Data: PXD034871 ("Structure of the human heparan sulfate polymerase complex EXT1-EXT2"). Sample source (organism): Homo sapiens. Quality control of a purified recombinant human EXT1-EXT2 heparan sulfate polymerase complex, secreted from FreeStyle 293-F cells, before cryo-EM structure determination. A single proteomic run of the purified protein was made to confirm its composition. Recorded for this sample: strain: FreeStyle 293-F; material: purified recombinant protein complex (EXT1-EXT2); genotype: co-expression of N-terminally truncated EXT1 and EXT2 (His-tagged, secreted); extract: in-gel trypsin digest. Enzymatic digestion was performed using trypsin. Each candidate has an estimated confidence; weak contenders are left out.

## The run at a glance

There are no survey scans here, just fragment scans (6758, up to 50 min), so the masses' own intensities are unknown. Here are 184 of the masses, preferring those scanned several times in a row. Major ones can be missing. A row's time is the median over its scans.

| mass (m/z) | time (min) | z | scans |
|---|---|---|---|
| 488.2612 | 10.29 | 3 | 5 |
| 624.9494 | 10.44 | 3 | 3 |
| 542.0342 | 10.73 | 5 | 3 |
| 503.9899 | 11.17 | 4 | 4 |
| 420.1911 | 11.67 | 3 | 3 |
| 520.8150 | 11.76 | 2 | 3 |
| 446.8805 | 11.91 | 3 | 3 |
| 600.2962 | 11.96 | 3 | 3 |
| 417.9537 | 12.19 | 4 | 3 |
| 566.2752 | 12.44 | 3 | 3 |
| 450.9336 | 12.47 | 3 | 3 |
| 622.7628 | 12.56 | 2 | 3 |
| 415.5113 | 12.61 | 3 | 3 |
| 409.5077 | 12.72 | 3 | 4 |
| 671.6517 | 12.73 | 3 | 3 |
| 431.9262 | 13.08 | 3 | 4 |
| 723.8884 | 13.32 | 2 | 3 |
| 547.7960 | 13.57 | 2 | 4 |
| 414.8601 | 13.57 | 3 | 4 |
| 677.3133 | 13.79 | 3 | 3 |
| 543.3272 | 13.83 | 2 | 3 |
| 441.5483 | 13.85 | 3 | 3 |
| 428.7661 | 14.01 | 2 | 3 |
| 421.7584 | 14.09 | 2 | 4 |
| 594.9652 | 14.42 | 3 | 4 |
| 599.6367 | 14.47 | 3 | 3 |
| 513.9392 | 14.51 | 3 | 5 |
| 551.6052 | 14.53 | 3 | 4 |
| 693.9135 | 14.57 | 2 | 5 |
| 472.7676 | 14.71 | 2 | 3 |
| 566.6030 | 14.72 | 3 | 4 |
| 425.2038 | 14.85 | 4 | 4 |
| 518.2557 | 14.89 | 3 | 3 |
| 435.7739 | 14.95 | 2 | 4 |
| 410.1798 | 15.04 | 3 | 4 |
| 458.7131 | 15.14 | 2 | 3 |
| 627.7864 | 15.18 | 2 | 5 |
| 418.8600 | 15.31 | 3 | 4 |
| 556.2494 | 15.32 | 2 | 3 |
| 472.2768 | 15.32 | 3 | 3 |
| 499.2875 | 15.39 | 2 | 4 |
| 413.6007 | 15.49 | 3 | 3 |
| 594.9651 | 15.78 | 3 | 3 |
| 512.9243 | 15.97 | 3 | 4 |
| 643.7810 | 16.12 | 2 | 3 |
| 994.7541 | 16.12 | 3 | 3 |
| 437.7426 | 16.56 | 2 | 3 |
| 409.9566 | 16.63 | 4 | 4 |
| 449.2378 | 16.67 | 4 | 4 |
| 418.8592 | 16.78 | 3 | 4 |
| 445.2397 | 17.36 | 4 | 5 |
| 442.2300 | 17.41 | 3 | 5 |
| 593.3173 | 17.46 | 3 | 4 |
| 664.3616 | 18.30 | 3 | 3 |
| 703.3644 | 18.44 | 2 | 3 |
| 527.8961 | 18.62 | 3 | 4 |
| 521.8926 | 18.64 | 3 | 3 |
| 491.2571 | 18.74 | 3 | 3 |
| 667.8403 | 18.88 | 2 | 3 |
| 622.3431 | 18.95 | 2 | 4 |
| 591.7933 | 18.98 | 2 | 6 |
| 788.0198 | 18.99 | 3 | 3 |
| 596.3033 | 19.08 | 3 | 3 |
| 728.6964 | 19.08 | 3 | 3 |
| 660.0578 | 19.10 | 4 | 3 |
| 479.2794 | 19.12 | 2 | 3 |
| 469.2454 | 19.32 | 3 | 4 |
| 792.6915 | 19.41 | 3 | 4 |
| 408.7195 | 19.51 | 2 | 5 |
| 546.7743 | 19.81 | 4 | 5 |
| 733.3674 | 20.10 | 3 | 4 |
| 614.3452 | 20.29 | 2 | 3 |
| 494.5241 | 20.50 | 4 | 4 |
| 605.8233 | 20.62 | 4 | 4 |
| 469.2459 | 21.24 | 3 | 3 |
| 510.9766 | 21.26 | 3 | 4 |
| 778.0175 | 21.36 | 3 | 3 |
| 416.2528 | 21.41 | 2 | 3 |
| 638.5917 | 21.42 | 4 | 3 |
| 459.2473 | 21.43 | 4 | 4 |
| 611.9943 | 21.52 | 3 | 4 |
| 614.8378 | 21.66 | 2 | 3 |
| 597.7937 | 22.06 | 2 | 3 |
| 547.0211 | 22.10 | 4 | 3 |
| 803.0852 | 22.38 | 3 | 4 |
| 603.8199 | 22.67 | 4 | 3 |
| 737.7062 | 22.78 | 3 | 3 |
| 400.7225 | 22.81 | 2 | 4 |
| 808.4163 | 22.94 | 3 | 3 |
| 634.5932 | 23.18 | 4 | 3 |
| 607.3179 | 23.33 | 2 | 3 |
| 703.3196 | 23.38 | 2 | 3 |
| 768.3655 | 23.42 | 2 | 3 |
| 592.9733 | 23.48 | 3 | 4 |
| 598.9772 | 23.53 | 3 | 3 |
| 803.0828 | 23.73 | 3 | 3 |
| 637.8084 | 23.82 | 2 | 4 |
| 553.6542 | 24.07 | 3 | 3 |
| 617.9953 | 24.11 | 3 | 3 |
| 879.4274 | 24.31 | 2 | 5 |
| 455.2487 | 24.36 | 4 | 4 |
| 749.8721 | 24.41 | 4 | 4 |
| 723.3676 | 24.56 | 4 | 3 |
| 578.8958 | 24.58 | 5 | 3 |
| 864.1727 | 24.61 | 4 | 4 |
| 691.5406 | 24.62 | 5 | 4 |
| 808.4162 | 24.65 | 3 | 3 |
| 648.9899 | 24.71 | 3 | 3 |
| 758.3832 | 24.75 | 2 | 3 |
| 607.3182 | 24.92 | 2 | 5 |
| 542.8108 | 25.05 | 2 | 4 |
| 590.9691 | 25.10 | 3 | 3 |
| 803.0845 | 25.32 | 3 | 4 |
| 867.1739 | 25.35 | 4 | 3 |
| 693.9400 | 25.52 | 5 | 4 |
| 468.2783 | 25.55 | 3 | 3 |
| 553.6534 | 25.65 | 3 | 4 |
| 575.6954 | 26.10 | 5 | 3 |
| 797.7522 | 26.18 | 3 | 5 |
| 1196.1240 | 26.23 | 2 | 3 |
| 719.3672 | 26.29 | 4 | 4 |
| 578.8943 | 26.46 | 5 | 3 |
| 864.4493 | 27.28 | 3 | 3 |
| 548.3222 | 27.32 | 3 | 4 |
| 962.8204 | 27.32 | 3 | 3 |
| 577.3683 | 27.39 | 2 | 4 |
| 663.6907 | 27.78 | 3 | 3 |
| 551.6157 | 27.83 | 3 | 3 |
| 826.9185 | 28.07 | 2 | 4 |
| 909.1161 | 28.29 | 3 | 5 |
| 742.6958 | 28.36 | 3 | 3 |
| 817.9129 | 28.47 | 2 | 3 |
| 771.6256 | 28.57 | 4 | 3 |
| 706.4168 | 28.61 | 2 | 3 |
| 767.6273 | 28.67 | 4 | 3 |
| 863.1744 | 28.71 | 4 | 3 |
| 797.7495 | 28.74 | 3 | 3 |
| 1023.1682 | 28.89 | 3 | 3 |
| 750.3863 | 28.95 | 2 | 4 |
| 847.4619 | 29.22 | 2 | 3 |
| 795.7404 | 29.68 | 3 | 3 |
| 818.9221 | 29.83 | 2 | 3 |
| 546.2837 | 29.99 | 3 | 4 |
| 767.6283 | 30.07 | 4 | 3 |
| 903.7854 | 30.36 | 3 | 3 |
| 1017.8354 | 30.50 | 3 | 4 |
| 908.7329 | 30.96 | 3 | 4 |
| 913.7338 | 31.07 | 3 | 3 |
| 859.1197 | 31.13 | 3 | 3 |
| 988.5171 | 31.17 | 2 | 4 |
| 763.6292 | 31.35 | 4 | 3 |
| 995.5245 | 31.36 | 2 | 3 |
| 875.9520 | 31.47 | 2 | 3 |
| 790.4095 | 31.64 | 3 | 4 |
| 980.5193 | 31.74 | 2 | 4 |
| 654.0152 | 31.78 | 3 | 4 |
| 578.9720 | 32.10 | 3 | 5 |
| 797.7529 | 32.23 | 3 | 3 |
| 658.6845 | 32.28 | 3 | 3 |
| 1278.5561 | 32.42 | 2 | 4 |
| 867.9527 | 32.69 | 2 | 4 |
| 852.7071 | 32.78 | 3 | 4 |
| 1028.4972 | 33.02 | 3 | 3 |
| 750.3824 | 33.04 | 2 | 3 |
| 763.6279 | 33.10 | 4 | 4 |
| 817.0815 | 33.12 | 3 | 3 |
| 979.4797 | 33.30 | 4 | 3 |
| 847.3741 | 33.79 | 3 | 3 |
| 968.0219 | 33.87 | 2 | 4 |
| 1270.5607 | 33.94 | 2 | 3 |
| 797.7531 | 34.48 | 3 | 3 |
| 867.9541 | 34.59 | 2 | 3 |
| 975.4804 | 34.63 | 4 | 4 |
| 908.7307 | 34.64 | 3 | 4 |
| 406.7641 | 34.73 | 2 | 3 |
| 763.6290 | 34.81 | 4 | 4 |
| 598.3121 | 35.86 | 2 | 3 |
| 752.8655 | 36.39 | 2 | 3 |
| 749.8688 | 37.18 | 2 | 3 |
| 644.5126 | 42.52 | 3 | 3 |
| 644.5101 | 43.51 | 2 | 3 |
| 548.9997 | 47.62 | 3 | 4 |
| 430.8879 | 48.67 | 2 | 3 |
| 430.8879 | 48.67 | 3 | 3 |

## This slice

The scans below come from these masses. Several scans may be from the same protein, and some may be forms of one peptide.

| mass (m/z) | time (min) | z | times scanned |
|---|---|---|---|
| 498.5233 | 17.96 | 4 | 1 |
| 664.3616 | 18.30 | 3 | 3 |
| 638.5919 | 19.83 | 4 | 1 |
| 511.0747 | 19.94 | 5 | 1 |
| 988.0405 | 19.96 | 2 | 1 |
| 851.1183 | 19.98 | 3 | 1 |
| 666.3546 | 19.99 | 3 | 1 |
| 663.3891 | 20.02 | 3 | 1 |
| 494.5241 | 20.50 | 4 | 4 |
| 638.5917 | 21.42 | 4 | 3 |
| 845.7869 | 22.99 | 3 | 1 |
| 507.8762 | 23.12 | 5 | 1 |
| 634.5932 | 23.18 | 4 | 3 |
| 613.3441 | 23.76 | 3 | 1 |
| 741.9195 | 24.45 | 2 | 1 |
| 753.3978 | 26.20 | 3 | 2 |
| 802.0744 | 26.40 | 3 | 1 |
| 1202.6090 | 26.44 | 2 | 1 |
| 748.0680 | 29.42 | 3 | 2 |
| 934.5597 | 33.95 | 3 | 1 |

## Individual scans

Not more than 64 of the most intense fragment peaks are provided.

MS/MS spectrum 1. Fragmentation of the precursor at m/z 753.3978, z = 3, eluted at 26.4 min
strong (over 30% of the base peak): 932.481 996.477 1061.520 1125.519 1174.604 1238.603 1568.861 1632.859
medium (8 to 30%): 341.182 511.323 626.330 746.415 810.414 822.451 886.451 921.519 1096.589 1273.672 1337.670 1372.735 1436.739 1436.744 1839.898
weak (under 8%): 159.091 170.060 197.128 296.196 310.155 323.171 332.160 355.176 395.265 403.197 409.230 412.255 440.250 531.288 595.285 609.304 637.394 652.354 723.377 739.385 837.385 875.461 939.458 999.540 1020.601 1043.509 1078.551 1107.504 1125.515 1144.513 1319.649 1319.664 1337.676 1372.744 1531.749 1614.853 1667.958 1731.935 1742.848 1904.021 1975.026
Peptide candidates:
* WPATAVPVVVIEGESKVM[+15.9949]SSR (confident, 99%)
Marked peaks:
- 595.285: y5
- 810.414: y7
- 939.458: y8
- 996.477: y9
- 1125.519: y10
- 1238.603: y11
- 1337.676: y12
- 1436.739: y13
- 1632.859: y15
- 1731.935: y16
- 1904.021: y18
- 355.176: b3
- 626.330: b6
- 723.377: b7
- 822.451: b8
- 921.519: b9
- 332.160: y3-NH3
- 531.288: y5-CH4SO
- 746.415: y7-CH4SO
- 875.461: y8-CH4SO
- 932.481: y9-CH4SO
- 1061.520: y10-CH4SO
- 1107.504: y10-H2O
- 1174.604: y11-CH4SO
- 1273.672: y12-CH4SO
- 1319.664: y12-H2O
- 1372.744: y13-CH4SO
- 1568.861: y15-CH4SO
- 1614.853: y15-H2O
- 197.128: int. VP
- 296.196: int. VPV
- 341.182: int. PATA
- 395.265: int. VPVV
- 440.250: int. PATAV
- 637.394: int. PVVVIE
- 159.091: Imm-W

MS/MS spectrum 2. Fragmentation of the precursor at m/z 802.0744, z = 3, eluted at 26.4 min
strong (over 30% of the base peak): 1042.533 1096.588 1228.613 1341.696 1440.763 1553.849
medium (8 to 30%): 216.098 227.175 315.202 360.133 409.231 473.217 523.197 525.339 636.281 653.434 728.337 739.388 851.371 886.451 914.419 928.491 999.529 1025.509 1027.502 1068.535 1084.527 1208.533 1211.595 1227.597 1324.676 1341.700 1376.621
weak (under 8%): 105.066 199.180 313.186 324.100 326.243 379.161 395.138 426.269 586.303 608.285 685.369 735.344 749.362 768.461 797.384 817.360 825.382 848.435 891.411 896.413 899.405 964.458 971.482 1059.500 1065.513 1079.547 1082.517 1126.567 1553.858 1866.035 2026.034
Peptide candidates:
* SQYC[+57.0215]AQIIVLWNC[+57.0215]DKPLPAK (confident, 99%)
Marked peaks:
- 315.202: y3
- 525.339: y5
- 653.434: y6
- 768.461: y7
- 928.491: y8
- 1042.533: y9
- 1228.613: y10
- 1341.700: y11
- 1440.763: y12
- 1553.849: y13
- 1866.035: y16
- 216.098: b2
- 379.161: b3
- 851.371: b7
- 964.458: b8
- 1025.509: y9-NH3
- 1211.595: y10-NH3
- 1324.676: y11-NH3
- 199.180: int. II-CO
- 227.175: int. II
- 313.186: int. AQI
- 324.100: int. YC[+57.0215]
- 326.243: int. IIV
- 360.133: int. C[+57.0215]AQ
- 395.138: int. YC[+57.0215]A
- 426.269: int. AQII
- 473.217: int. C[+57.0215]AQI
- 523.197: int. QYC[+57.0215]A

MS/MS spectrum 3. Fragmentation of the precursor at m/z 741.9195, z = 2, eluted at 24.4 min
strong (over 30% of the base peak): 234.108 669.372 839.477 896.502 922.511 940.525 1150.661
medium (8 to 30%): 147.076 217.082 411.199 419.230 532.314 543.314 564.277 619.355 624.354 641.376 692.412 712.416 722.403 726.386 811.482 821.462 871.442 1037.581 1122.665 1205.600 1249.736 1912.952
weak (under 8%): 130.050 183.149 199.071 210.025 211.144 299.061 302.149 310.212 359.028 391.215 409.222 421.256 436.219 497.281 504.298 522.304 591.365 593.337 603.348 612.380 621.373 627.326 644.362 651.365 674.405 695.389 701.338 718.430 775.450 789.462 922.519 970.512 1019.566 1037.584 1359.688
Peptide candidates:
* FTAVIHAVTPLVSQ (confident, 99%)
Marked peaks:
- 147.076: y1
- 234.108: y2
- 543.314: y5
- 644.362: y6
- 419.230: b4
- 532.314: b5
- 669.372: b6
- 839.477: b8
- 940.525: b9
- 1037.581: b10
- 1150.661: b11
- 1249.736: b12
- 130.050: y1-NH3
- 217.082: y2-NH3
- 302.149: b3-H2O
- 651.365: b6-H2O
- 722.403: b7-H2O
- 821.462: b8-H2O
- 922.511: b9-H2O
- 1019.566: b10-H2O
- 641.376: a6
- 811.482: a8
- 1122.665: a11
- 183.149: int. PL-CO
- 211.144: int. PL
- 310.212: int. PLV
- 409.222: int. HAVT
- 421.256: int. AVIH

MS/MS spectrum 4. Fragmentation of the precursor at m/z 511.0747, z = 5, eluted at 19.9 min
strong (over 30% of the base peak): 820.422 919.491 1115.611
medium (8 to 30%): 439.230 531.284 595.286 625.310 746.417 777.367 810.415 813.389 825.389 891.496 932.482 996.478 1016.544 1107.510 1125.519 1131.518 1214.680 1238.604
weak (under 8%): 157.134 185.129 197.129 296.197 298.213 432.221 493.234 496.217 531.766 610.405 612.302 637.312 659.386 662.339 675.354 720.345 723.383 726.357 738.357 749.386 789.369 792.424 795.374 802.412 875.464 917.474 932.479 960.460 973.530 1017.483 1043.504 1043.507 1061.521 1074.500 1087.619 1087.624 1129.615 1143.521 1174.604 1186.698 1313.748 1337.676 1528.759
Against scan 1, the neutral mass is about 293.17 Da heavier. Recurring here: scan 1's y5, y7, y9, y10, y11 and y12. Moved by the same mass: that scan's b6 to 919.491 (b8 here), b7 to 1016.544 (b9 here), b8 to 1115.611 (b10 here), b9 to 1214.680 (b11 here).
Peptide candidates:
* HRWPATAVPVVVIEGESKVM[+15.9949]SSR (confident, 99%)
Marked peaks:
- 496.217: y4
- 595.286: y5
- 723.383: y6
- 810.415: y7
- 996.478: y9
- 1125.519: y10
- 1238.604: y11
- 1337.676: y12
- 749.386: b6
- 820.422: b7
- 919.491: b8
- 1016.544: b9
- 1115.611: b10
- 1214.680: b11
- 1313.748: b12
- 432.221: y4-CH4SO
- 659.386: y6-CH4SO
- 746.417: y7-CH4SO
- 875.464: y8-CH4SO
- 932.479: y9-CH4SO
- 1061.521: y10-CH4SO
- 1107.510: y10-H2O
- 1174.604: y11-CH4SO
- 802.412: b7-H2O
- 792.424: a7
- 891.496: a8
- 1087.619: a10
- 197.129: int. VP
- 296.197: int. VPV
- 298.213: int. VVV

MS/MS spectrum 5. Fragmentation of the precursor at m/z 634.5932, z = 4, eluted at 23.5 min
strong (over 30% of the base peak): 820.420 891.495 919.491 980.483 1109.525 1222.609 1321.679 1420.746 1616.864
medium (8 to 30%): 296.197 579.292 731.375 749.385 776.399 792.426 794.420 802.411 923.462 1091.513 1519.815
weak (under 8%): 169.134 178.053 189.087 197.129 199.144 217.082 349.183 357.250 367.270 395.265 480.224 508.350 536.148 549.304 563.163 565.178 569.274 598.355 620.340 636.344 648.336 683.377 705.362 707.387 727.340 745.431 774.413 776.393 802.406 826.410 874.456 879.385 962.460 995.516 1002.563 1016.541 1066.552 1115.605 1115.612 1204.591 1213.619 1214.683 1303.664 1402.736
Relative to scan 4, the neutral mass is about 15.99 Da lighter. The peaks in common include scan 4's b6, b7, b8, b9, b10 and b11. Moved by the same mass: scan 4's y4 to 480.224, y5 to 579.292, y6 to 707.387, y7 to 794.420, y9 to 980.483.
Peptide candidates:
* HRWPATAVPVVVIEGESKVMSSR (confident, 99%)
Marked peaks:
- 349.183: y3
- 480.224: y4
- 579.292: y5
- 707.387: y6
- 794.420: y7
- 923.462: y8
- 980.483: y9
- 1109.525: y10
- 1222.609: y11
- 1321.679: y12
- 1420.746: y13
- 1519.815: y14
- 1616.864: y15
- 648.336: b5
- 749.385: b6
- 820.420: b7
- 919.491: b8
- 1016.541: b9
- 1115.612: b10
- 1214.683: b11
- 1091.513: y10-H2O
- 1204.591: y11-H2O
- 1303.664: y12-H2O
- 1402.736: y13-H2O
- 731.375: b6-H2O
- 802.411: b7-H2O
- 549.304: b10-H2O++
- 620.340: a5
- 792.426: a7
- 891.495: a8
- 169.134: int. VP-CO
- 189.087: int. ES-CO
- 197.129: int. VP
- 199.144: int. VV
- 217.082: int. ES
- 296.197: int. VPV
- 395.265: int. VPVV
- 508.350: int. PVVVI

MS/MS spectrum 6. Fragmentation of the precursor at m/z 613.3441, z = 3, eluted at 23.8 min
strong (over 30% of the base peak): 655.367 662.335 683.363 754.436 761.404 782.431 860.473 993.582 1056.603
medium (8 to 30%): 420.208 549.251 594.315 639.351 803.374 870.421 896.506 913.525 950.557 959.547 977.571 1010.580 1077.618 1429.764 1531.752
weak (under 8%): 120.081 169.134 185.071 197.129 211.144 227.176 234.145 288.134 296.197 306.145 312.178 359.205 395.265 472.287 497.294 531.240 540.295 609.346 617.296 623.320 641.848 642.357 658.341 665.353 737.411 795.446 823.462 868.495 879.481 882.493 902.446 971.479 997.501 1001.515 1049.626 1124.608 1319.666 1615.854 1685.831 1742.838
Peptide candidates:
* RWPATAVPVVVIEGESK (confident, 99%)
Marked peaks:
- 234.145: y2
- 420.208: y4
- 549.251: y5
- 662.335: y6
- 761.404: y7
- 860.473: y8
- 959.547: y9
- 1056.603: y10
- 683.363: b6
- 782.431: b7
- 879.481: b8
- 1077.618: b10
- 531.240: y5-H2O
- 655.367: y13-H2O++
- 594.315: b5-H2O
- 665.353: b6-H2O
- 754.436: a7
- 1049.626: a10
- 169.134: int. VP-CO
- 197.129: int. VP
- 296.197: int. VPV
- 395.265: int. VPVV

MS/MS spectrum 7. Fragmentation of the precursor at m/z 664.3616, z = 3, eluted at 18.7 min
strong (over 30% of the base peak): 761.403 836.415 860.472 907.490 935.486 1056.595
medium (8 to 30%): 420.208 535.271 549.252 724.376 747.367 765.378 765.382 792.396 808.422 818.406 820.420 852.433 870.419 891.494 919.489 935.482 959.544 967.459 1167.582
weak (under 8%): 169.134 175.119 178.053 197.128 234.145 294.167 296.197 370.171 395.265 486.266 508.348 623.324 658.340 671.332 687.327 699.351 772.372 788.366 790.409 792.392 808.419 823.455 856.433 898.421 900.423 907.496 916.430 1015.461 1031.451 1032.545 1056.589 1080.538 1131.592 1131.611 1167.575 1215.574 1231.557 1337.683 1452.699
Relative to scan 6, the neutral mass is about 153.05 Da heavier. The peaks in common include that scan's y2, y4, y5, y7, y8, y9 and y10. Moved by the same mass: scan 6's b6 to 836.415 (b7 here), b7 to 935.486 (b8 here), b8 to 1032.545 (b9 here).
Peptide candidates:
* HRW[+15.9949]PATAVPVVVIEGESK (tentative, 55%)
* HRWP[+15.9949]ATAVPVVVIEGESK (doubtful, 15%)
Marked peaks (first sequence):
- 234.145: y2
- 420.208: y4
- 549.252: y5
- 761.403: y7
- 860.472: y8
- 959.544: y9
- 1056.595: y10
- 294.167: b2
- 765.378: b6
- 836.415: b7
- 935.486: b8
- 1032.545: b9
- 1131.611: b10
- 747.367: b6-H2O
- 818.406: b7-H2O
- 808.422: a7
- 907.490: a8
- 169.134: int. VP-CO
- 197.128: int. VP
- 296.197: int. VPV
- 395.265: int. VPVV
- 508.348: int. PVVVI

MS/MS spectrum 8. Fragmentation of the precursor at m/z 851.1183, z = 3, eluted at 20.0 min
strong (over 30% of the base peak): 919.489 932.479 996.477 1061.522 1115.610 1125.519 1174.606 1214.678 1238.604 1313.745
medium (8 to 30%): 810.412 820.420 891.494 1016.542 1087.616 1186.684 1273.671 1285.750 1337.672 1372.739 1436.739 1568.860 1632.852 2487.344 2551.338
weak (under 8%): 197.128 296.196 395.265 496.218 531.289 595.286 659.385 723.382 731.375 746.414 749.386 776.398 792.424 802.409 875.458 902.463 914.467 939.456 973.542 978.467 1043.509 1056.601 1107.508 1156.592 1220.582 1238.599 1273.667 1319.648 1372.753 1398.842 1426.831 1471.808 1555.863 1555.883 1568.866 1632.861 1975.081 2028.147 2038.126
Same neutral mass as scan 4, at another charge and at about the same time. Shared peaks include that scan's y4, y5, y6, y7, y9, y10, y11 and y12.
Peptide candidates:
* HRWPATAVPVVVIEGESKVM[+15.9949]SSR (confident, 99%)
Marked peaks:
- 496.218: y4
- 595.286: y5
- 723.382: y6
- 810.412: y7
- 939.456: y8
- 996.477: y9
- 1125.519: y10
- 1238.604: y11
- 1337.672: y12
- 1436.739: y13
- 1632.861: y15
- 749.386: b6
- 820.420: b7
- 919.489: b8
- 1016.542: b9
- 1115.610: b10
- 1214.678: b11
- 1313.745: b12
- 1426.831: b13
- 1555.883: b14
- 531.289: y5-CH4SO
- 659.385: y6-CH4SO
- 746.414: y7-CH4SO
- 875.458: y8-CH4SO
- 932.479: y9-CH4SO
- 978.467: y9-H2O
- 1061.522: y10-CH4SO
- 1107.508: y10-H2O
- 1174.606: y11-CH4SO
- 1220.582: y11-H2O
- 1273.671: y12-CH4SO
- 1372.739: y13-CH4SO
- 1471.808: y14-CH4SO
- 1568.866: y15-CH4SO
- 731.375: b6-H2O
- 802.409: b7-H2O
- 902.463: b8-NH3
- 2038.126: b19-H2O
- 792.424: a7
- 891.494: a8
- 1087.616: a10
- 1186.684: a11
- 1285.750: a12
- 1398.842: a13
- 2551.338: parent
- 197.128: int. VP
- 296.196: int. VPV
- 395.265: int. VPVV

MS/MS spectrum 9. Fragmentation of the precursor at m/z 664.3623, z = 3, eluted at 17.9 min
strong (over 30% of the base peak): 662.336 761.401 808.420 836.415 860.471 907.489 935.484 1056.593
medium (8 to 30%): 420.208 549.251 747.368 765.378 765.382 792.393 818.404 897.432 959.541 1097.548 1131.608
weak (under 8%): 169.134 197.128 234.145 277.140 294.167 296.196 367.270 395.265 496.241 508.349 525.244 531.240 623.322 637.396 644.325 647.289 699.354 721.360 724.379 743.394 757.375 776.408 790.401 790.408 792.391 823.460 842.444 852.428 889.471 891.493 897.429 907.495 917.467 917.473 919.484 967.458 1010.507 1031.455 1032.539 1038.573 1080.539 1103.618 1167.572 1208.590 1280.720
Against scan 6, the neutral mass is about 153.05 Da heavier. The peaks in common include scan 6's y2, y4, y5, y6, y7, y8, y9 and y10. Moved by the same mass: scan 6's b6 to 836.415 (b7 here), b7 to 935.484 (b8 here), b8 to 1032.539 (b9 here).
Peptide candidates:
* HRW[+15.9949]PATAVPVVVIEGESK (leaning, 70%)
Marked peaks:
- 234.145: y2
- 420.208: y4
- 549.251: y5
- 662.336: y6
- 761.401: y7
- 860.471: y8
- 959.541: y9
- 1056.593: y10
- 294.167: b2
- 496.241: b3
- 765.378: b6
- 836.415: b7
- 935.484: b8
- 1032.539: b9
- 1131.608: b10
- 531.240: y5-H2O
- 644.325: y6-H2O
- 743.394: y7-H2O
- 1038.573: y10-H2O
- 277.140: b2-NH3
- 747.368: b6-H2O
- 818.404: b7-H2O
- 917.473: b8-H2O
- 808.420: a7
- 907.489: a8
- 1103.618: a10
- 169.134: int. VP-CO
- 197.128: int. VP
- 296.196: int. VPV
- 395.265: int. VPVV
- 508.349: int. PVVVI
- 637.396: int. PVVVIE

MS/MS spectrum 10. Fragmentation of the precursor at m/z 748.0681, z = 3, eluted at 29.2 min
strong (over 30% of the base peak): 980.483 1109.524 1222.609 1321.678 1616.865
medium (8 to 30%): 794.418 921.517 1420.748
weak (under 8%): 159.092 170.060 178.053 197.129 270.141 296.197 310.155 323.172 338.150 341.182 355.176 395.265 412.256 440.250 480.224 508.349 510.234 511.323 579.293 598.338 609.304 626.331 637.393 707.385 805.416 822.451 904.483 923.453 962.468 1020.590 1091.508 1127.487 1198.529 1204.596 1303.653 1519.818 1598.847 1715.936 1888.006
Against scan 1, this peptide measures about 15.99 Da lighter. Shared peaks include that scan's b3, b6, b8 and b9. Shifted by that mass: that scan's y5 to 579.293, y7 to 794.418, y8 to 923.453, y9 to 980.483, y10 to 1109.524.
Peptide candidates:
* WPATAVPVVVIEGESKVMSSR (confident, 99%)
Marked peaks:
- 480.224: y4
- 579.293: y5
- 707.385: y6
- 794.418: y7
- 923.453: y8
- 980.483: y9
- 1109.524: y10
- 1222.609: y11
- 1321.678: y12
- 1420.748: y13
- 1519.818: y14
- 1616.865: y15
- 1715.936: y16
- 1888.006: y18
- 355.176: b3
- 626.331: b6
- 822.451: b8
- 921.517: b9
- 1020.590: b10
- 962.468: y9-H2O
- 1091.508: y10-H2O
- 1204.596: y11-H2O
- 1598.847: y15-H2O
- 598.338: a6
- 197.129: int. VP
- 296.197: int. VPV
- 341.182: int. PATA
- 395.265: int. VPVV
- 440.250: int. PATAV
- 508.349: int. PVVVI
- 637.393: int. PVVVIE
- 159.092: Imm-W

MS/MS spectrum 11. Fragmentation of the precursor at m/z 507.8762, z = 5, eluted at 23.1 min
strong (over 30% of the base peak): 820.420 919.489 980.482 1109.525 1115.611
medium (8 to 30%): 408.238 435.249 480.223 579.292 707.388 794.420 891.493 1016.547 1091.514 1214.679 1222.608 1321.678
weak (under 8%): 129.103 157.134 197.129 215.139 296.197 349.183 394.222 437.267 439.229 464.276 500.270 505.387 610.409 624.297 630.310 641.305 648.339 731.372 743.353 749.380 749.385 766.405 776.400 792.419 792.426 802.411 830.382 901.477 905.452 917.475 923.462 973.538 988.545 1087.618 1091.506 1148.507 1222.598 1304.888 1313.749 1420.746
The same neutral mass as scan 5, in a different charge state and at about the same time. The peaks in common include scan 5's y6, y7, y8, y9, y10, y11, y12 and y13.
Peptide candidates:
* HRWPATAVPVVVIEGESKVMSSR (confident, 99%)
Marked peaks:
- 349.183: y3
- 480.223: y4
- 579.292: y5
- 707.388: y6
- 794.420: y7
- 923.462: y8
- 980.482: y9
- 1109.525: y10
- 1222.608: y11
- 1321.678: y12
- 1420.746: y13
- 648.339: b5
- 749.385: b6
- 820.420: b7
- 919.489: b8
- 1016.547: b9
- 1115.611: b10
- 1214.679: b11
- 1313.749: b12
- 905.452: y8-H2O
- 1091.514: y10-H2O
- 731.372: b6-H2O
- 802.411: b7-H2O
- 901.477: b8-H2O
- 792.426: a7
- 891.493: a8
- 988.545: a9
- 1087.618: a10
- 197.129: int. VP
- 296.197: int. VPV

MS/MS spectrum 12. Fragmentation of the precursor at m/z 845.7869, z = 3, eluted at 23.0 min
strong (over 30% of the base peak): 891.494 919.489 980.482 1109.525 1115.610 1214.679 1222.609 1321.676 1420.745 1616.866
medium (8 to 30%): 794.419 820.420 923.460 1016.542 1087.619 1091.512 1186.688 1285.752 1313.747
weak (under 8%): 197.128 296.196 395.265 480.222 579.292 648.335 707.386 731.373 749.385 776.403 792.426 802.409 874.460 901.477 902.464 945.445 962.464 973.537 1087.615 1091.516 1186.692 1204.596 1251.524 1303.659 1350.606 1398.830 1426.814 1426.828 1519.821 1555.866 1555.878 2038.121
Same neutral mass as scan 5, at another charge. Shared peaks include that scan's y8, y9, y10, y11, y12, y13, y14 and y15.
Peptide candidates:
* HRWPATAVPVVVIEGESKVMSSR (confident, 99%)
Marked peaks:
- 480.222: y4
- 579.292: y5
- 707.386: y6
- 794.419: y7
- 923.460: y8
- 980.482: y9
- 1109.525: y10
- 1222.609: y11
- 1321.676: y12
- 1420.745: y13
- 1519.821: y14
- 1616.866: y15
- 648.335: b5
- 749.385: b6
- 820.420: b7
- 919.489: b8
- 1016.542: b9
- 1115.610: b10
- 1214.679: b11
- 1313.747: b12
- 1426.828: b13
- 1555.878: b14
- 776.403: y7-H2O
- 962.464: y9-H2O
- 1091.516: y10-H2O
- 1204.596: y11-H2O
- 1303.659: y12-H2O
- 731.373: b6-H2O
- 802.409: b7-H2O
- 901.477: b8-H2O
- 902.464: b8-NH3
- 2038.121: b19-H2O
- 792.426: a7
- 891.494: a8
- 1087.615: a10
- 1186.688: a11
- 1285.752: a12
- 1398.830: a13
- 197.128: int. VP
- 296.196: int. VPV
- 395.265: int. VPVV

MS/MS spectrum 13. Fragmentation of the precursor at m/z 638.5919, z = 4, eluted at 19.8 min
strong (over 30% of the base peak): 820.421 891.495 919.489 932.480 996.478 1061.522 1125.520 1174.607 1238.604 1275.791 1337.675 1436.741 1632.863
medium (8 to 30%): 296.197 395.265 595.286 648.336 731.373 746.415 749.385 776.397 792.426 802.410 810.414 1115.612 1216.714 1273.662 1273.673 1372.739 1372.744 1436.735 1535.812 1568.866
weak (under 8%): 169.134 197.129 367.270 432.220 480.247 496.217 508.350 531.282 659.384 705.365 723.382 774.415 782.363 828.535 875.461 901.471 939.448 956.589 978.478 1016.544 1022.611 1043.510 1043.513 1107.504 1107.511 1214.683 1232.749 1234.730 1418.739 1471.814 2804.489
Same neutral mass as scan 4, in a different charge state and at about the same time. Shared peaks include scan 4's y4, y5, y6, y7, y9, y10, y11 and y12.
Peptide candidates:
* HRWPATAVPVVVIEGESKVM[+15.9949]SSR (confident, 99%)
Marked peaks:
- 496.217: y4
- 595.286: y5
- 723.382: y6
- 810.414: y7
- 939.448: y8
- 996.478: y9
- 1125.520: y10
- 1238.604: y11
- 1337.675: y12
- 1436.741: y13
- 1535.812: y14
- 1632.863: y15
- 480.247: b3
- 648.336: b5
- 749.385: b6
- 820.421: b7
- 919.489: b8
- 1016.544: b9
- 1115.612: b10
- 1214.683: b11
- 432.220: y4-CH4SO
- 659.384: y6-CH4SO
- 705.365: y6-H2O
- 746.415: y7-CH4SO
- 875.461: y8-CH4SO
- 932.480: y9-CH4SO
- 1061.522: y10-CH4SO
- 1107.511: y10-H2O
- 1174.607: y11-CH4SO
- 1273.673: y12-CH4SO
- 1372.744: y13-CH4SO
- 1418.739: y13-H2O
- 1471.814: y14-CH4SO
- 1568.866: y15-CH4SO
- 731.373: b6-H2O
- 802.410: b7-H2O
- 901.471: b8-H2O
- 792.426: a7
- 891.495: a8
- 169.134: int. VP-CO
- 197.129: int. VP
- 296.197: int. VPV
- 395.265: int. VPVV
- 508.350: int. PVVVI

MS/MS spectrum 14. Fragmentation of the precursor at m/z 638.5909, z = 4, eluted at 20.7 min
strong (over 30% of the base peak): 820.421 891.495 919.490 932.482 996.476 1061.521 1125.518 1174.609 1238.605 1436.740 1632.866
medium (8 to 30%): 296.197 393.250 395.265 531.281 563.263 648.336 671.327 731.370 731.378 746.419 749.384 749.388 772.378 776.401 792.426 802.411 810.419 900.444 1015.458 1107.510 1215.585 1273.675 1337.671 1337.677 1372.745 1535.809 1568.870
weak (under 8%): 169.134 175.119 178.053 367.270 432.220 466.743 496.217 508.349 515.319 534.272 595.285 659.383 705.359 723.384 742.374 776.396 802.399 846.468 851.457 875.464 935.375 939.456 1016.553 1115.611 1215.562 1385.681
Same neutral mass as scan 8, in a different charge state. Shared peaks include that scan's y7, y8, y9, y10, y11, y12, y13 and y15.
Peptide candidates:
* HRWPATAVPVVVIEGESKVM[+15.9949]SSR (confident, 99%)
Marked peaks:
- 175.119: y1
- 496.217: y4
- 595.285: y5
- 723.384: y6
- 810.419: y7
- 939.456: y8
- 996.476: y9
- 1125.518: y10
- 563.263: y10++
- 1238.605: y11
- 1337.671: y12
- 1436.740: y13
- 1535.809: y14
- 1632.866: y15
- 648.336: b5
- 749.384: b6
- 820.421: b7
- 919.490: b8
- 1115.611: b10
- 432.220: y4-CH4SO
- 659.383: y6-CH4SO
- 746.419: y7-CH4SO
- 932.482: y9-CH4SO
- 1061.521: y10-CH4SO
- 1107.510: y10-H2O
- 1174.609: y11-CH4SO
- 1273.675: y12-CH4SO
- 1372.745: y13-CH4SO
- 1568.870: y15-CH4SO
- 731.370: b6-H2O
- 802.411: b7-H2O
- 792.426: a7
- 891.495: a8
- 296.197: int. VPV
- 395.265: int. VPVV
- 508.349: int. PVVVI

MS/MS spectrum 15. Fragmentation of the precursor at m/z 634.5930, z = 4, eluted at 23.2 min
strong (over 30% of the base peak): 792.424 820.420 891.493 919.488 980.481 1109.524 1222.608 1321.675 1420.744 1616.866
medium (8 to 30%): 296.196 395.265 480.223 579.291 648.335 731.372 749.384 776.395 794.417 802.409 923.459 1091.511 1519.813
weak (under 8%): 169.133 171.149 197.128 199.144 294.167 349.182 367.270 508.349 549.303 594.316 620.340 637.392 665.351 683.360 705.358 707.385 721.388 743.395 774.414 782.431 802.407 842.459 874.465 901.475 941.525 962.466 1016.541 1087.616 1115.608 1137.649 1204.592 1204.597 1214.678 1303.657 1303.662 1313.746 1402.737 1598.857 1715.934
Same precursor as scan 5 and at about the same time. Shared peaks include that scan's y8, y9, y10, y11, y12, y13, y14 and y15.
Peptide candidates:
* HRWPATAVPVVVIEGESKVMSSR (confident, 99%)
Marked peaks:
- 349.182: y3
- 480.223: y4
- 579.291: y5
- 707.385: y6
- 794.417: y7
- 923.459: y8
- 980.481: y9
- 1109.524: y10
- 1222.608: y11
- 1321.675: y12
- 1420.744: y13
- 1519.813: y14
- 1616.866: y15
- 1715.934: y16
- 294.167: b2
- 648.335: b5
- 749.384: b6
- 820.420: b7
- 919.488: b8
- 1016.541: b9
- 1115.608: b10
- 1214.678: b11
- 1313.746: b12
- 962.466: y9-H2O
- 1091.511: y10-H2O
- 1204.597: y11-H2O
- 1303.662: y12-H2O
- 1402.737: y13-H2O
- 1598.857: y15-H2O
- 731.372: b6-H2O
- 802.409: b7-H2O
- 901.475: b8-H2O
- 549.303: b10-H2O++
- 620.340: a5
- 721.388: a6
- 792.424: a7
- 891.493: a8
- 1087.616: a10
- 169.133: int. VP-CO
- 171.149: int. VV-CO
- 197.128: int. VP
- 199.144: int. VV
- 296.196: int. VPV
- 395.265: int. VPVV
- 508.349: int. PVVVI
- 637.392: int. PVVVIE

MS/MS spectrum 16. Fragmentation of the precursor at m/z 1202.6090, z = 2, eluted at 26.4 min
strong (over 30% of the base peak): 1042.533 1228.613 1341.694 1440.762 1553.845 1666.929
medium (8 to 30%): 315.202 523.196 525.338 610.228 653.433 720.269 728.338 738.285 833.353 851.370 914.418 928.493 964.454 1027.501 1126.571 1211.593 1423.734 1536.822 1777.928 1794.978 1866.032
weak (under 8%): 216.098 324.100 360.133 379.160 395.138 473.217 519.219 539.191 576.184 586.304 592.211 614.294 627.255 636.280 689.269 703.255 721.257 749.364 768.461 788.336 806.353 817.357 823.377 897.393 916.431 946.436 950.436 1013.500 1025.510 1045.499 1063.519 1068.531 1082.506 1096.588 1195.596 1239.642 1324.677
The same neutral mass as scan 2, at another charge and at about the same time. Shared peaks include that scan's y7, y8, y9, y10, y11, y12, y13 and y16.
Peptide candidates:
* SQYC[+57.0215]AQIIVLWNC[+57.0215]DKPLPAK (confident, 99%)
Marked peaks:
- 315.202: y3
- 525.338: y5
- 653.433: y6
- 768.461: y7
- 928.493: y8
- 1042.533: y9
- 1228.613: y10
- 1341.694: y11
- 1440.762: y12
- 1553.845: y13
- 1666.929: y14
- 1794.978: y15
- 1866.032: y16
- 216.098: b2
- 379.160: b3
- 539.191: b4
- 610.228: b5
- 738.285: b6
- 851.370: b7
- 964.454: b8
- 1063.519: b9
- 1025.510: y9-NH3
- 1211.593: y10-NH3
- 1324.677: y11-NH3
- 1423.734: y12-NH3
- 1536.822: y13-NH3
- 592.211: b5-H2O
- 720.269: b6-H2O
- 721.257: b6-NH3
- 833.353: b7-H2O
- 946.436: b8-H2O
- 823.377: a7
- 324.100: int. YC[+57.0215]
- 360.133: int. C[+57.0215]AQ
- 395.138: int. YC[+57.0215]A
- 473.217: int. C[+57.0215]AQI
- 523.196: int. QYC[+57.0215]A
- 576.184: int. WNC[+57.0215]D

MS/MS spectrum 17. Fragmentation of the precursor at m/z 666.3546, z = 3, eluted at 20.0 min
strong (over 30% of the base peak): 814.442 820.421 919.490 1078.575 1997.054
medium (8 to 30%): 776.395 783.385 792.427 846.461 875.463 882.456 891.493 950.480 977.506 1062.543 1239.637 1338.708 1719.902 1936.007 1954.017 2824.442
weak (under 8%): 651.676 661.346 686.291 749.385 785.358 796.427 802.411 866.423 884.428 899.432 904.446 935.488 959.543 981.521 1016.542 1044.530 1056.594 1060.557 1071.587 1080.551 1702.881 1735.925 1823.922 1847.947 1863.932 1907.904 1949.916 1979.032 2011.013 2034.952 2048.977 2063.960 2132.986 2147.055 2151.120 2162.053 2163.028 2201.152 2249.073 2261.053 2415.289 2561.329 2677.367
Peptide candidates:
* HRWPATAVPVVVIEGESK and a sodium ion in place of a proton (+21.982 Da), position not fixed by the fragments (tentative, 40%)
Marked peaks:
- 783.385: y7
- 882.456: y8
- 981.521: y9
- 1078.575: y10
- 749.385: b6
- 820.421: b7
- 919.490: b8
- 1016.542: b9
- 1060.557: y10-H2O
- 802.411: b7-H2O
- 792.427: a7
- 891.493: a8
- 1997.054: parent

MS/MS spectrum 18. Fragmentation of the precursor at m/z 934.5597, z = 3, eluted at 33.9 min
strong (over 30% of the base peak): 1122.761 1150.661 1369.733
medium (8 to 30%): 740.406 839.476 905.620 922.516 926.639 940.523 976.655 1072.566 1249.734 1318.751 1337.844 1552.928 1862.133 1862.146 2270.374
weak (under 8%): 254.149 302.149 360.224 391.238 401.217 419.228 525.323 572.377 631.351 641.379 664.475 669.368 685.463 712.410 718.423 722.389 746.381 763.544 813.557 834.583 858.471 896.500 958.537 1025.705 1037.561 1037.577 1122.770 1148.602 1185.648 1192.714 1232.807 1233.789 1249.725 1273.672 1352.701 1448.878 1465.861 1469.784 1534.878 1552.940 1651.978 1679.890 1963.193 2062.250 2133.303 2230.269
Against scan 3, this peptide measures about 1318.83 Da heavier. The peaks in common include that scan's b4, b6, b8, b9, b10, b11 and b12. Moved by the same mass: that scan's y2 to 1552.940 (y15 here), y5 to 1862.146 (y18 here), y6 to 1963.193 (y19 here).
Peptide candidates:
* FTAVIHAVTPLVSQSQPVLKLLVAAAK (confident, 99%)
Marked peaks:
- 360.224: y4
- 572.377: y6
- 685.463: y7
- 813.557: y8
- 926.639: y9
- 1025.705: y10
- 1122.761: y11
- 1337.844: y13
- 1552.940: y15
- 1862.146: y18
- 1963.193: y19
- 2062.250: y20
- 2133.303: y21
- 2270.374: y22
- 419.228: b4
- 669.368: b6
- 740.406: b7
- 839.476: b8
- 940.523: b9
- 1037.577: b10
- 1150.661: b11
- 1249.734: b12
- 1679.890: b16
- 2230.269: b21
- 1233.789: y12-NH3
- 1448.878: y14-NH3
- 302.149: b3-H2O
- 401.217: b4-H2O
- 722.389: b7-H2O
- 922.516: b9-H2O
- 1318.751: b13-H2O
- 641.379: a6
- 712.410: a7
- 664.475: int. PVLKLL

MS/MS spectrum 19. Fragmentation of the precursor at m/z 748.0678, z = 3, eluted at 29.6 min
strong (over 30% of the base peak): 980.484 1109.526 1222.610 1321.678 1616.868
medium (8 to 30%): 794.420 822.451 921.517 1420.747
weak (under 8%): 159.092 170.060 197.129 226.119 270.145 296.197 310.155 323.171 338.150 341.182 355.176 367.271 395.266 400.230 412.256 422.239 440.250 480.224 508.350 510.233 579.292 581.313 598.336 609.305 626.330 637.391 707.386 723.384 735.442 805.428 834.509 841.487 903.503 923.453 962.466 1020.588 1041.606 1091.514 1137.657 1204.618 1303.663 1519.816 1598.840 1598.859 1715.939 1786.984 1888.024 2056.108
The same precursor as scan 10 and at about the same time. The peaks in common include scan 10's y10, y11, y12, y13, y14, y15, y16 and y18.
Peptide candidates:
* WPATAVPVVVIEGESKVMSSR (confident, 99%)
Marked peaks:
- 480.224: y4
- 579.292: y5
- 707.386: y6
- 794.420: y7
- 980.484: y9
- 1109.526: y10
- 1222.610: y11
- 1321.678: y12
- 1420.747: y13
- 1519.816: y14
- 1616.868: y15
- 1715.939: y16
- 1786.984: y17
- 1888.024: y18
- 2056.108: y20
- 355.176: b3
- 626.330: b6
- 723.384: b7
- 822.451: b8
- 921.517: b9
- 1020.588: b10
- 962.466: y9-H2O
- 1091.514: y10-H2O
- 1303.663: y12-H2O
- 1598.859: y15-H2O
- 903.503: b9-H2O
- 598.336: a6
- 197.129: int. VP
- 270.145: int. PAT
- 296.197: int. VPV
- 341.182: int. PATA
- 395.266: int. VPVV
- 440.250: int. PATAV
- 508.350: int. PVVVI
- 637.391: int. PVVVIE
- 159.092: Imm-W

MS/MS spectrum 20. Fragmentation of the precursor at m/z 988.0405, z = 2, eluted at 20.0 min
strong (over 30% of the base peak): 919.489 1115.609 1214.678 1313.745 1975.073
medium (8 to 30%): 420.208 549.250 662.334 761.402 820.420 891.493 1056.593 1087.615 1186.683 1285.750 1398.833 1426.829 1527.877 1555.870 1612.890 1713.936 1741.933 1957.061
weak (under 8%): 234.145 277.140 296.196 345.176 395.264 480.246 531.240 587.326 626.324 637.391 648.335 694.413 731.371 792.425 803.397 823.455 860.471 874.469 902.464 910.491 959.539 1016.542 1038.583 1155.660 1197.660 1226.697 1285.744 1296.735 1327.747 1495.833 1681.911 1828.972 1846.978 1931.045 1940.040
Against scan 6, the neutral mass is about 137.06 Da heavier. Recurring here: scan 6's y2, y4, y5, y6, y7, y8, y9 and y10. Shifted by that mass: scan 6's b6 to 820.420 (b7 here), b7 to 919.489 (b8 here), b8 to 1016.542 (b9 here), b10 to 1214.678 (b11 here).
Peptide candidates:
* HRWPATAVPVVVIEGESK (confident, 99%)
Marked peaks:
- 234.145: y2
- 420.208: y4
- 549.250: y5
- 662.334: y6
- 761.402: y7
- 860.471: y8
- 959.539: y9
- 1056.593: y10
- 1155.660: y11
- 1226.697: y12
- 1327.747: y13
- 1495.833: y15
- 1681.911: y16
- 480.246: b3
- 648.335: b5
- 820.420: b7
- 919.489: b8
- 1016.542: b9
- 1115.609: b10
- 1214.678: b11
- 1313.745: b12
- 1426.829: b13
- 1555.870: b14
- 1612.890: b15
- 1741.933: b16
- 1828.972: b17
- 345.176: y3-H2O
- 531.240: y5-H2O
- 1038.583: y10-H2O
- 277.140: b2-NH3
- 731.371: b6-H2O
- 803.397: b7-NH3
- 902.464: b8-NH3
- 1197.660: b11-NH3
- 792.425: a7
- 891.493: a8
- 1087.615: a10
- 1186.683: a11
- 1285.750: a12
- 1398.833: a13
- 1527.877: a14
- 1713.936: a16
- 1975.073: parent
- 296.196: int. VPV
- 395.264: int. VPVV
- 637.391: int. PVVVIE

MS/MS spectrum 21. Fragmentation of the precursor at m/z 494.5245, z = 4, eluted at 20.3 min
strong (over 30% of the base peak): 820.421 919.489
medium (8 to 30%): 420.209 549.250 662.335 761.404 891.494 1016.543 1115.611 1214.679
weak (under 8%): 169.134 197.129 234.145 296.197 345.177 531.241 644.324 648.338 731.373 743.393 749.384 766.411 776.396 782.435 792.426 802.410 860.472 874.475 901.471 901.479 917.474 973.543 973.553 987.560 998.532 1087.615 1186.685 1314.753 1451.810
Same neutral mass as scan 20, in a different charge state and at about the same time. Recurring here: that scan's b10, b11, y2, y4, y5, y6, y7 and y8.
Peptide candidates:
* HRWPATAVPVVVIEGESK (confident, 99%)
Marked peaks:
- 234.145: y2
- 420.209: y4
- 549.250: y5
- 662.335: y6
- 761.404: y7
- 860.472: y8
- 648.338: b5
- 749.384: b6
- 820.421: b7
- 919.489: b8
- 1016.543: b9
- 1115.611: b10
- 1214.679: b11
- 345.177: y3-H2O
- 531.241: y5-H2O
- 644.324: y6-H2O
- 743.393: y7-H2O
- 731.373: b6-H2O
- 802.410: b7-H2O
- 901.479: b8-H2O
- 998.532: b9-H2O
- 792.426: a7
- 891.494: a8
- 1087.615: a10
- 1186.685: a11
- 169.134: int. VP-CO
- 197.129: int. VP
- 296.197: int. VPV

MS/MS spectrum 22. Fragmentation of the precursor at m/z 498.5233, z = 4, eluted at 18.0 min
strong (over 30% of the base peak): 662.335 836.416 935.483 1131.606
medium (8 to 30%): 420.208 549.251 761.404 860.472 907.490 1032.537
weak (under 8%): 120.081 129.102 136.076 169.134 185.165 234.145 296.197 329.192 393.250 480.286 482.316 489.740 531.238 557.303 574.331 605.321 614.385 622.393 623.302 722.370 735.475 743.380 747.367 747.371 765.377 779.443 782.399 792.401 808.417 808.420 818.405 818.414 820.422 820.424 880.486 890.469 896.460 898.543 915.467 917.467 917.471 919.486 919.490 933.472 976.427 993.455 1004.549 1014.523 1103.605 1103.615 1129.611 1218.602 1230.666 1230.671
Peptide candidates:
* HRW[+15.9949]PATAVPVVVIEGESK (tentative, 40%)
* H[+15.9949]RWPATAVPVVVIEGESK (doubtful, 20%)
* HRWP[+15.9949]ATAVPVVVIEGESK (doubtful, 15%)
Marked peaks (first sequence):
- 234.145: y2
- 420.208: y4
- 549.251: y5
- 662.335: y6
- 761.404: y7
- 860.472: y8
- 765.377: b6
- 836.416: b7
- 935.483: b8
- 1032.537: b9
- 1131.606: b10
- 1230.671: b11
- 129.102: y1-H2O
- 531.238: y5-H2O
- 747.367: b6-H2O
- 818.405: b7-H2O
- 917.471: b8-H2O
- 1014.523: b9-H2O
- 557.303: b10-H2O++
- 808.420: a7
- 907.490: a8
- 1103.605: a10
- 296.197: int. VPV

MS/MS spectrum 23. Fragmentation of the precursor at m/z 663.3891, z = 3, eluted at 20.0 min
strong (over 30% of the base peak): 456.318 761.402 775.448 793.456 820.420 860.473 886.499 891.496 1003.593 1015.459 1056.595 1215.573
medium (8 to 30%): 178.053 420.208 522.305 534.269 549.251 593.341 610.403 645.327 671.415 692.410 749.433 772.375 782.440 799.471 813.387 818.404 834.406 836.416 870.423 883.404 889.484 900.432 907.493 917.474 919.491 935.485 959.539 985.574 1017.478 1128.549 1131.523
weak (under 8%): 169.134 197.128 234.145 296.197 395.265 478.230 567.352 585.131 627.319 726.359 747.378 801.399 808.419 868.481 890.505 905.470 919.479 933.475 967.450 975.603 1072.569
Peptide candidates:
* TAVIHAVTPLVSQSQPVLK (confident, 99%)
Marked peaks:
- 456.318: y4
- 671.415: y6
- 799.471: y7
- 886.499: y8
- 985.574: y9
- 522.305: b5
- 593.341: b6
- 692.410: b7
- 793.456: b8
- 890.505: b9
- 1003.593: b10
- 567.352: y5-NH3
- 782.440: y7-NH3
- 868.481: y8-H2O
- 775.448: b8-H2O
- 975.603: a10

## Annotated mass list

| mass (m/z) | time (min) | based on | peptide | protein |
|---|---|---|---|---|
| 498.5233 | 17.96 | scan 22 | HRW[+15.9949]PATAVPVVVIEGESK (only a guess) | EXT1, if the peptide is right |
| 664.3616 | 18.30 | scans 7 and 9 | HRW[+15.9949]PATAVPVVVIEGESK (uncertain) | EXT1, if the peptide is right |
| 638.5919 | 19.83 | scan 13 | HRWPATAVPVVVIEGESKVM[+15.9949]SSR | EXT1 |
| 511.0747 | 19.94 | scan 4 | HRWPATAVPVVVIEGESKVM[+15.9949]SSR | EXT1 |
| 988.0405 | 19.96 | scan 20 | HRWPATAVPVVVIEGESK | EXT1 |
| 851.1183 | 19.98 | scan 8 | HRWPATAVPVVVIEGESKVM[+15.9949]SSR | EXT1 |
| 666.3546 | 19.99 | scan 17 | HRWPATAVPVVVIEGESK + a sodium ion in place of a proton (+21.982 Da) (site open) (only a guess) | EXT1, if the peptide is right |
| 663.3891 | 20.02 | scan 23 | TAVIHAVTPLVSQSQPVLK | EXT1 |
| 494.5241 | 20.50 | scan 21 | HRWPATAVPVVVIEGESK | EXT1 |
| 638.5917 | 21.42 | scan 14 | HRWPATAVPVVVIEGESKVM[+15.9949]SSR | EXT1 |
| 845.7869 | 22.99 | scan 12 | HRWPATAVPVVVIEGESKVMSSR | EXT1 |
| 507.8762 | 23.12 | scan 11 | HRWPATAVPVVVIEGESKVMSSR | EXT1 |
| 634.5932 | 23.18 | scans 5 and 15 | HRWPATAVPVVVIEGESKVMSSR | EXT1 |
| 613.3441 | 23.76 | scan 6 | RWPATAVPVVVIEGESK | EXT1 |
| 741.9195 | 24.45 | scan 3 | FTAVIHAVTPLVSQ | EXT1 |
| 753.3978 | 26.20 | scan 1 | WPATAVPVVVIEGESKVM[+15.9949]SSR | EXT1 |
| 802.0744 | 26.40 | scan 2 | SQYC[+57.0215]AQIIVLWNC[+57.0215]DKPLPAK | EXT1 |
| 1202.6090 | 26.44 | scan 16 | SQYC[+57.0215]AQIIVLWNC[+57.0215]DKPLPAK | EXT1 |
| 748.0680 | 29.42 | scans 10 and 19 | WPATAVPVVVIEGESKVMSSR | EXT1 |
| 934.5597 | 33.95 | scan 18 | FTAVIHAVTPLVSQSQPVLKLLVAAAK | EXT1 |

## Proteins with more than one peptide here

- Scans 1, 2, 3, 4, 5, 6, 8, 10, 11, 12, 13, 14, 15, 16, 18, 19, 20, 21 and 23: 8 peptides of Exostosin-1 (EXT1, Q16394). These scans cover residues 480-549 of its 746 residues. Scans 7, 9, 17 and 22 may belong here too.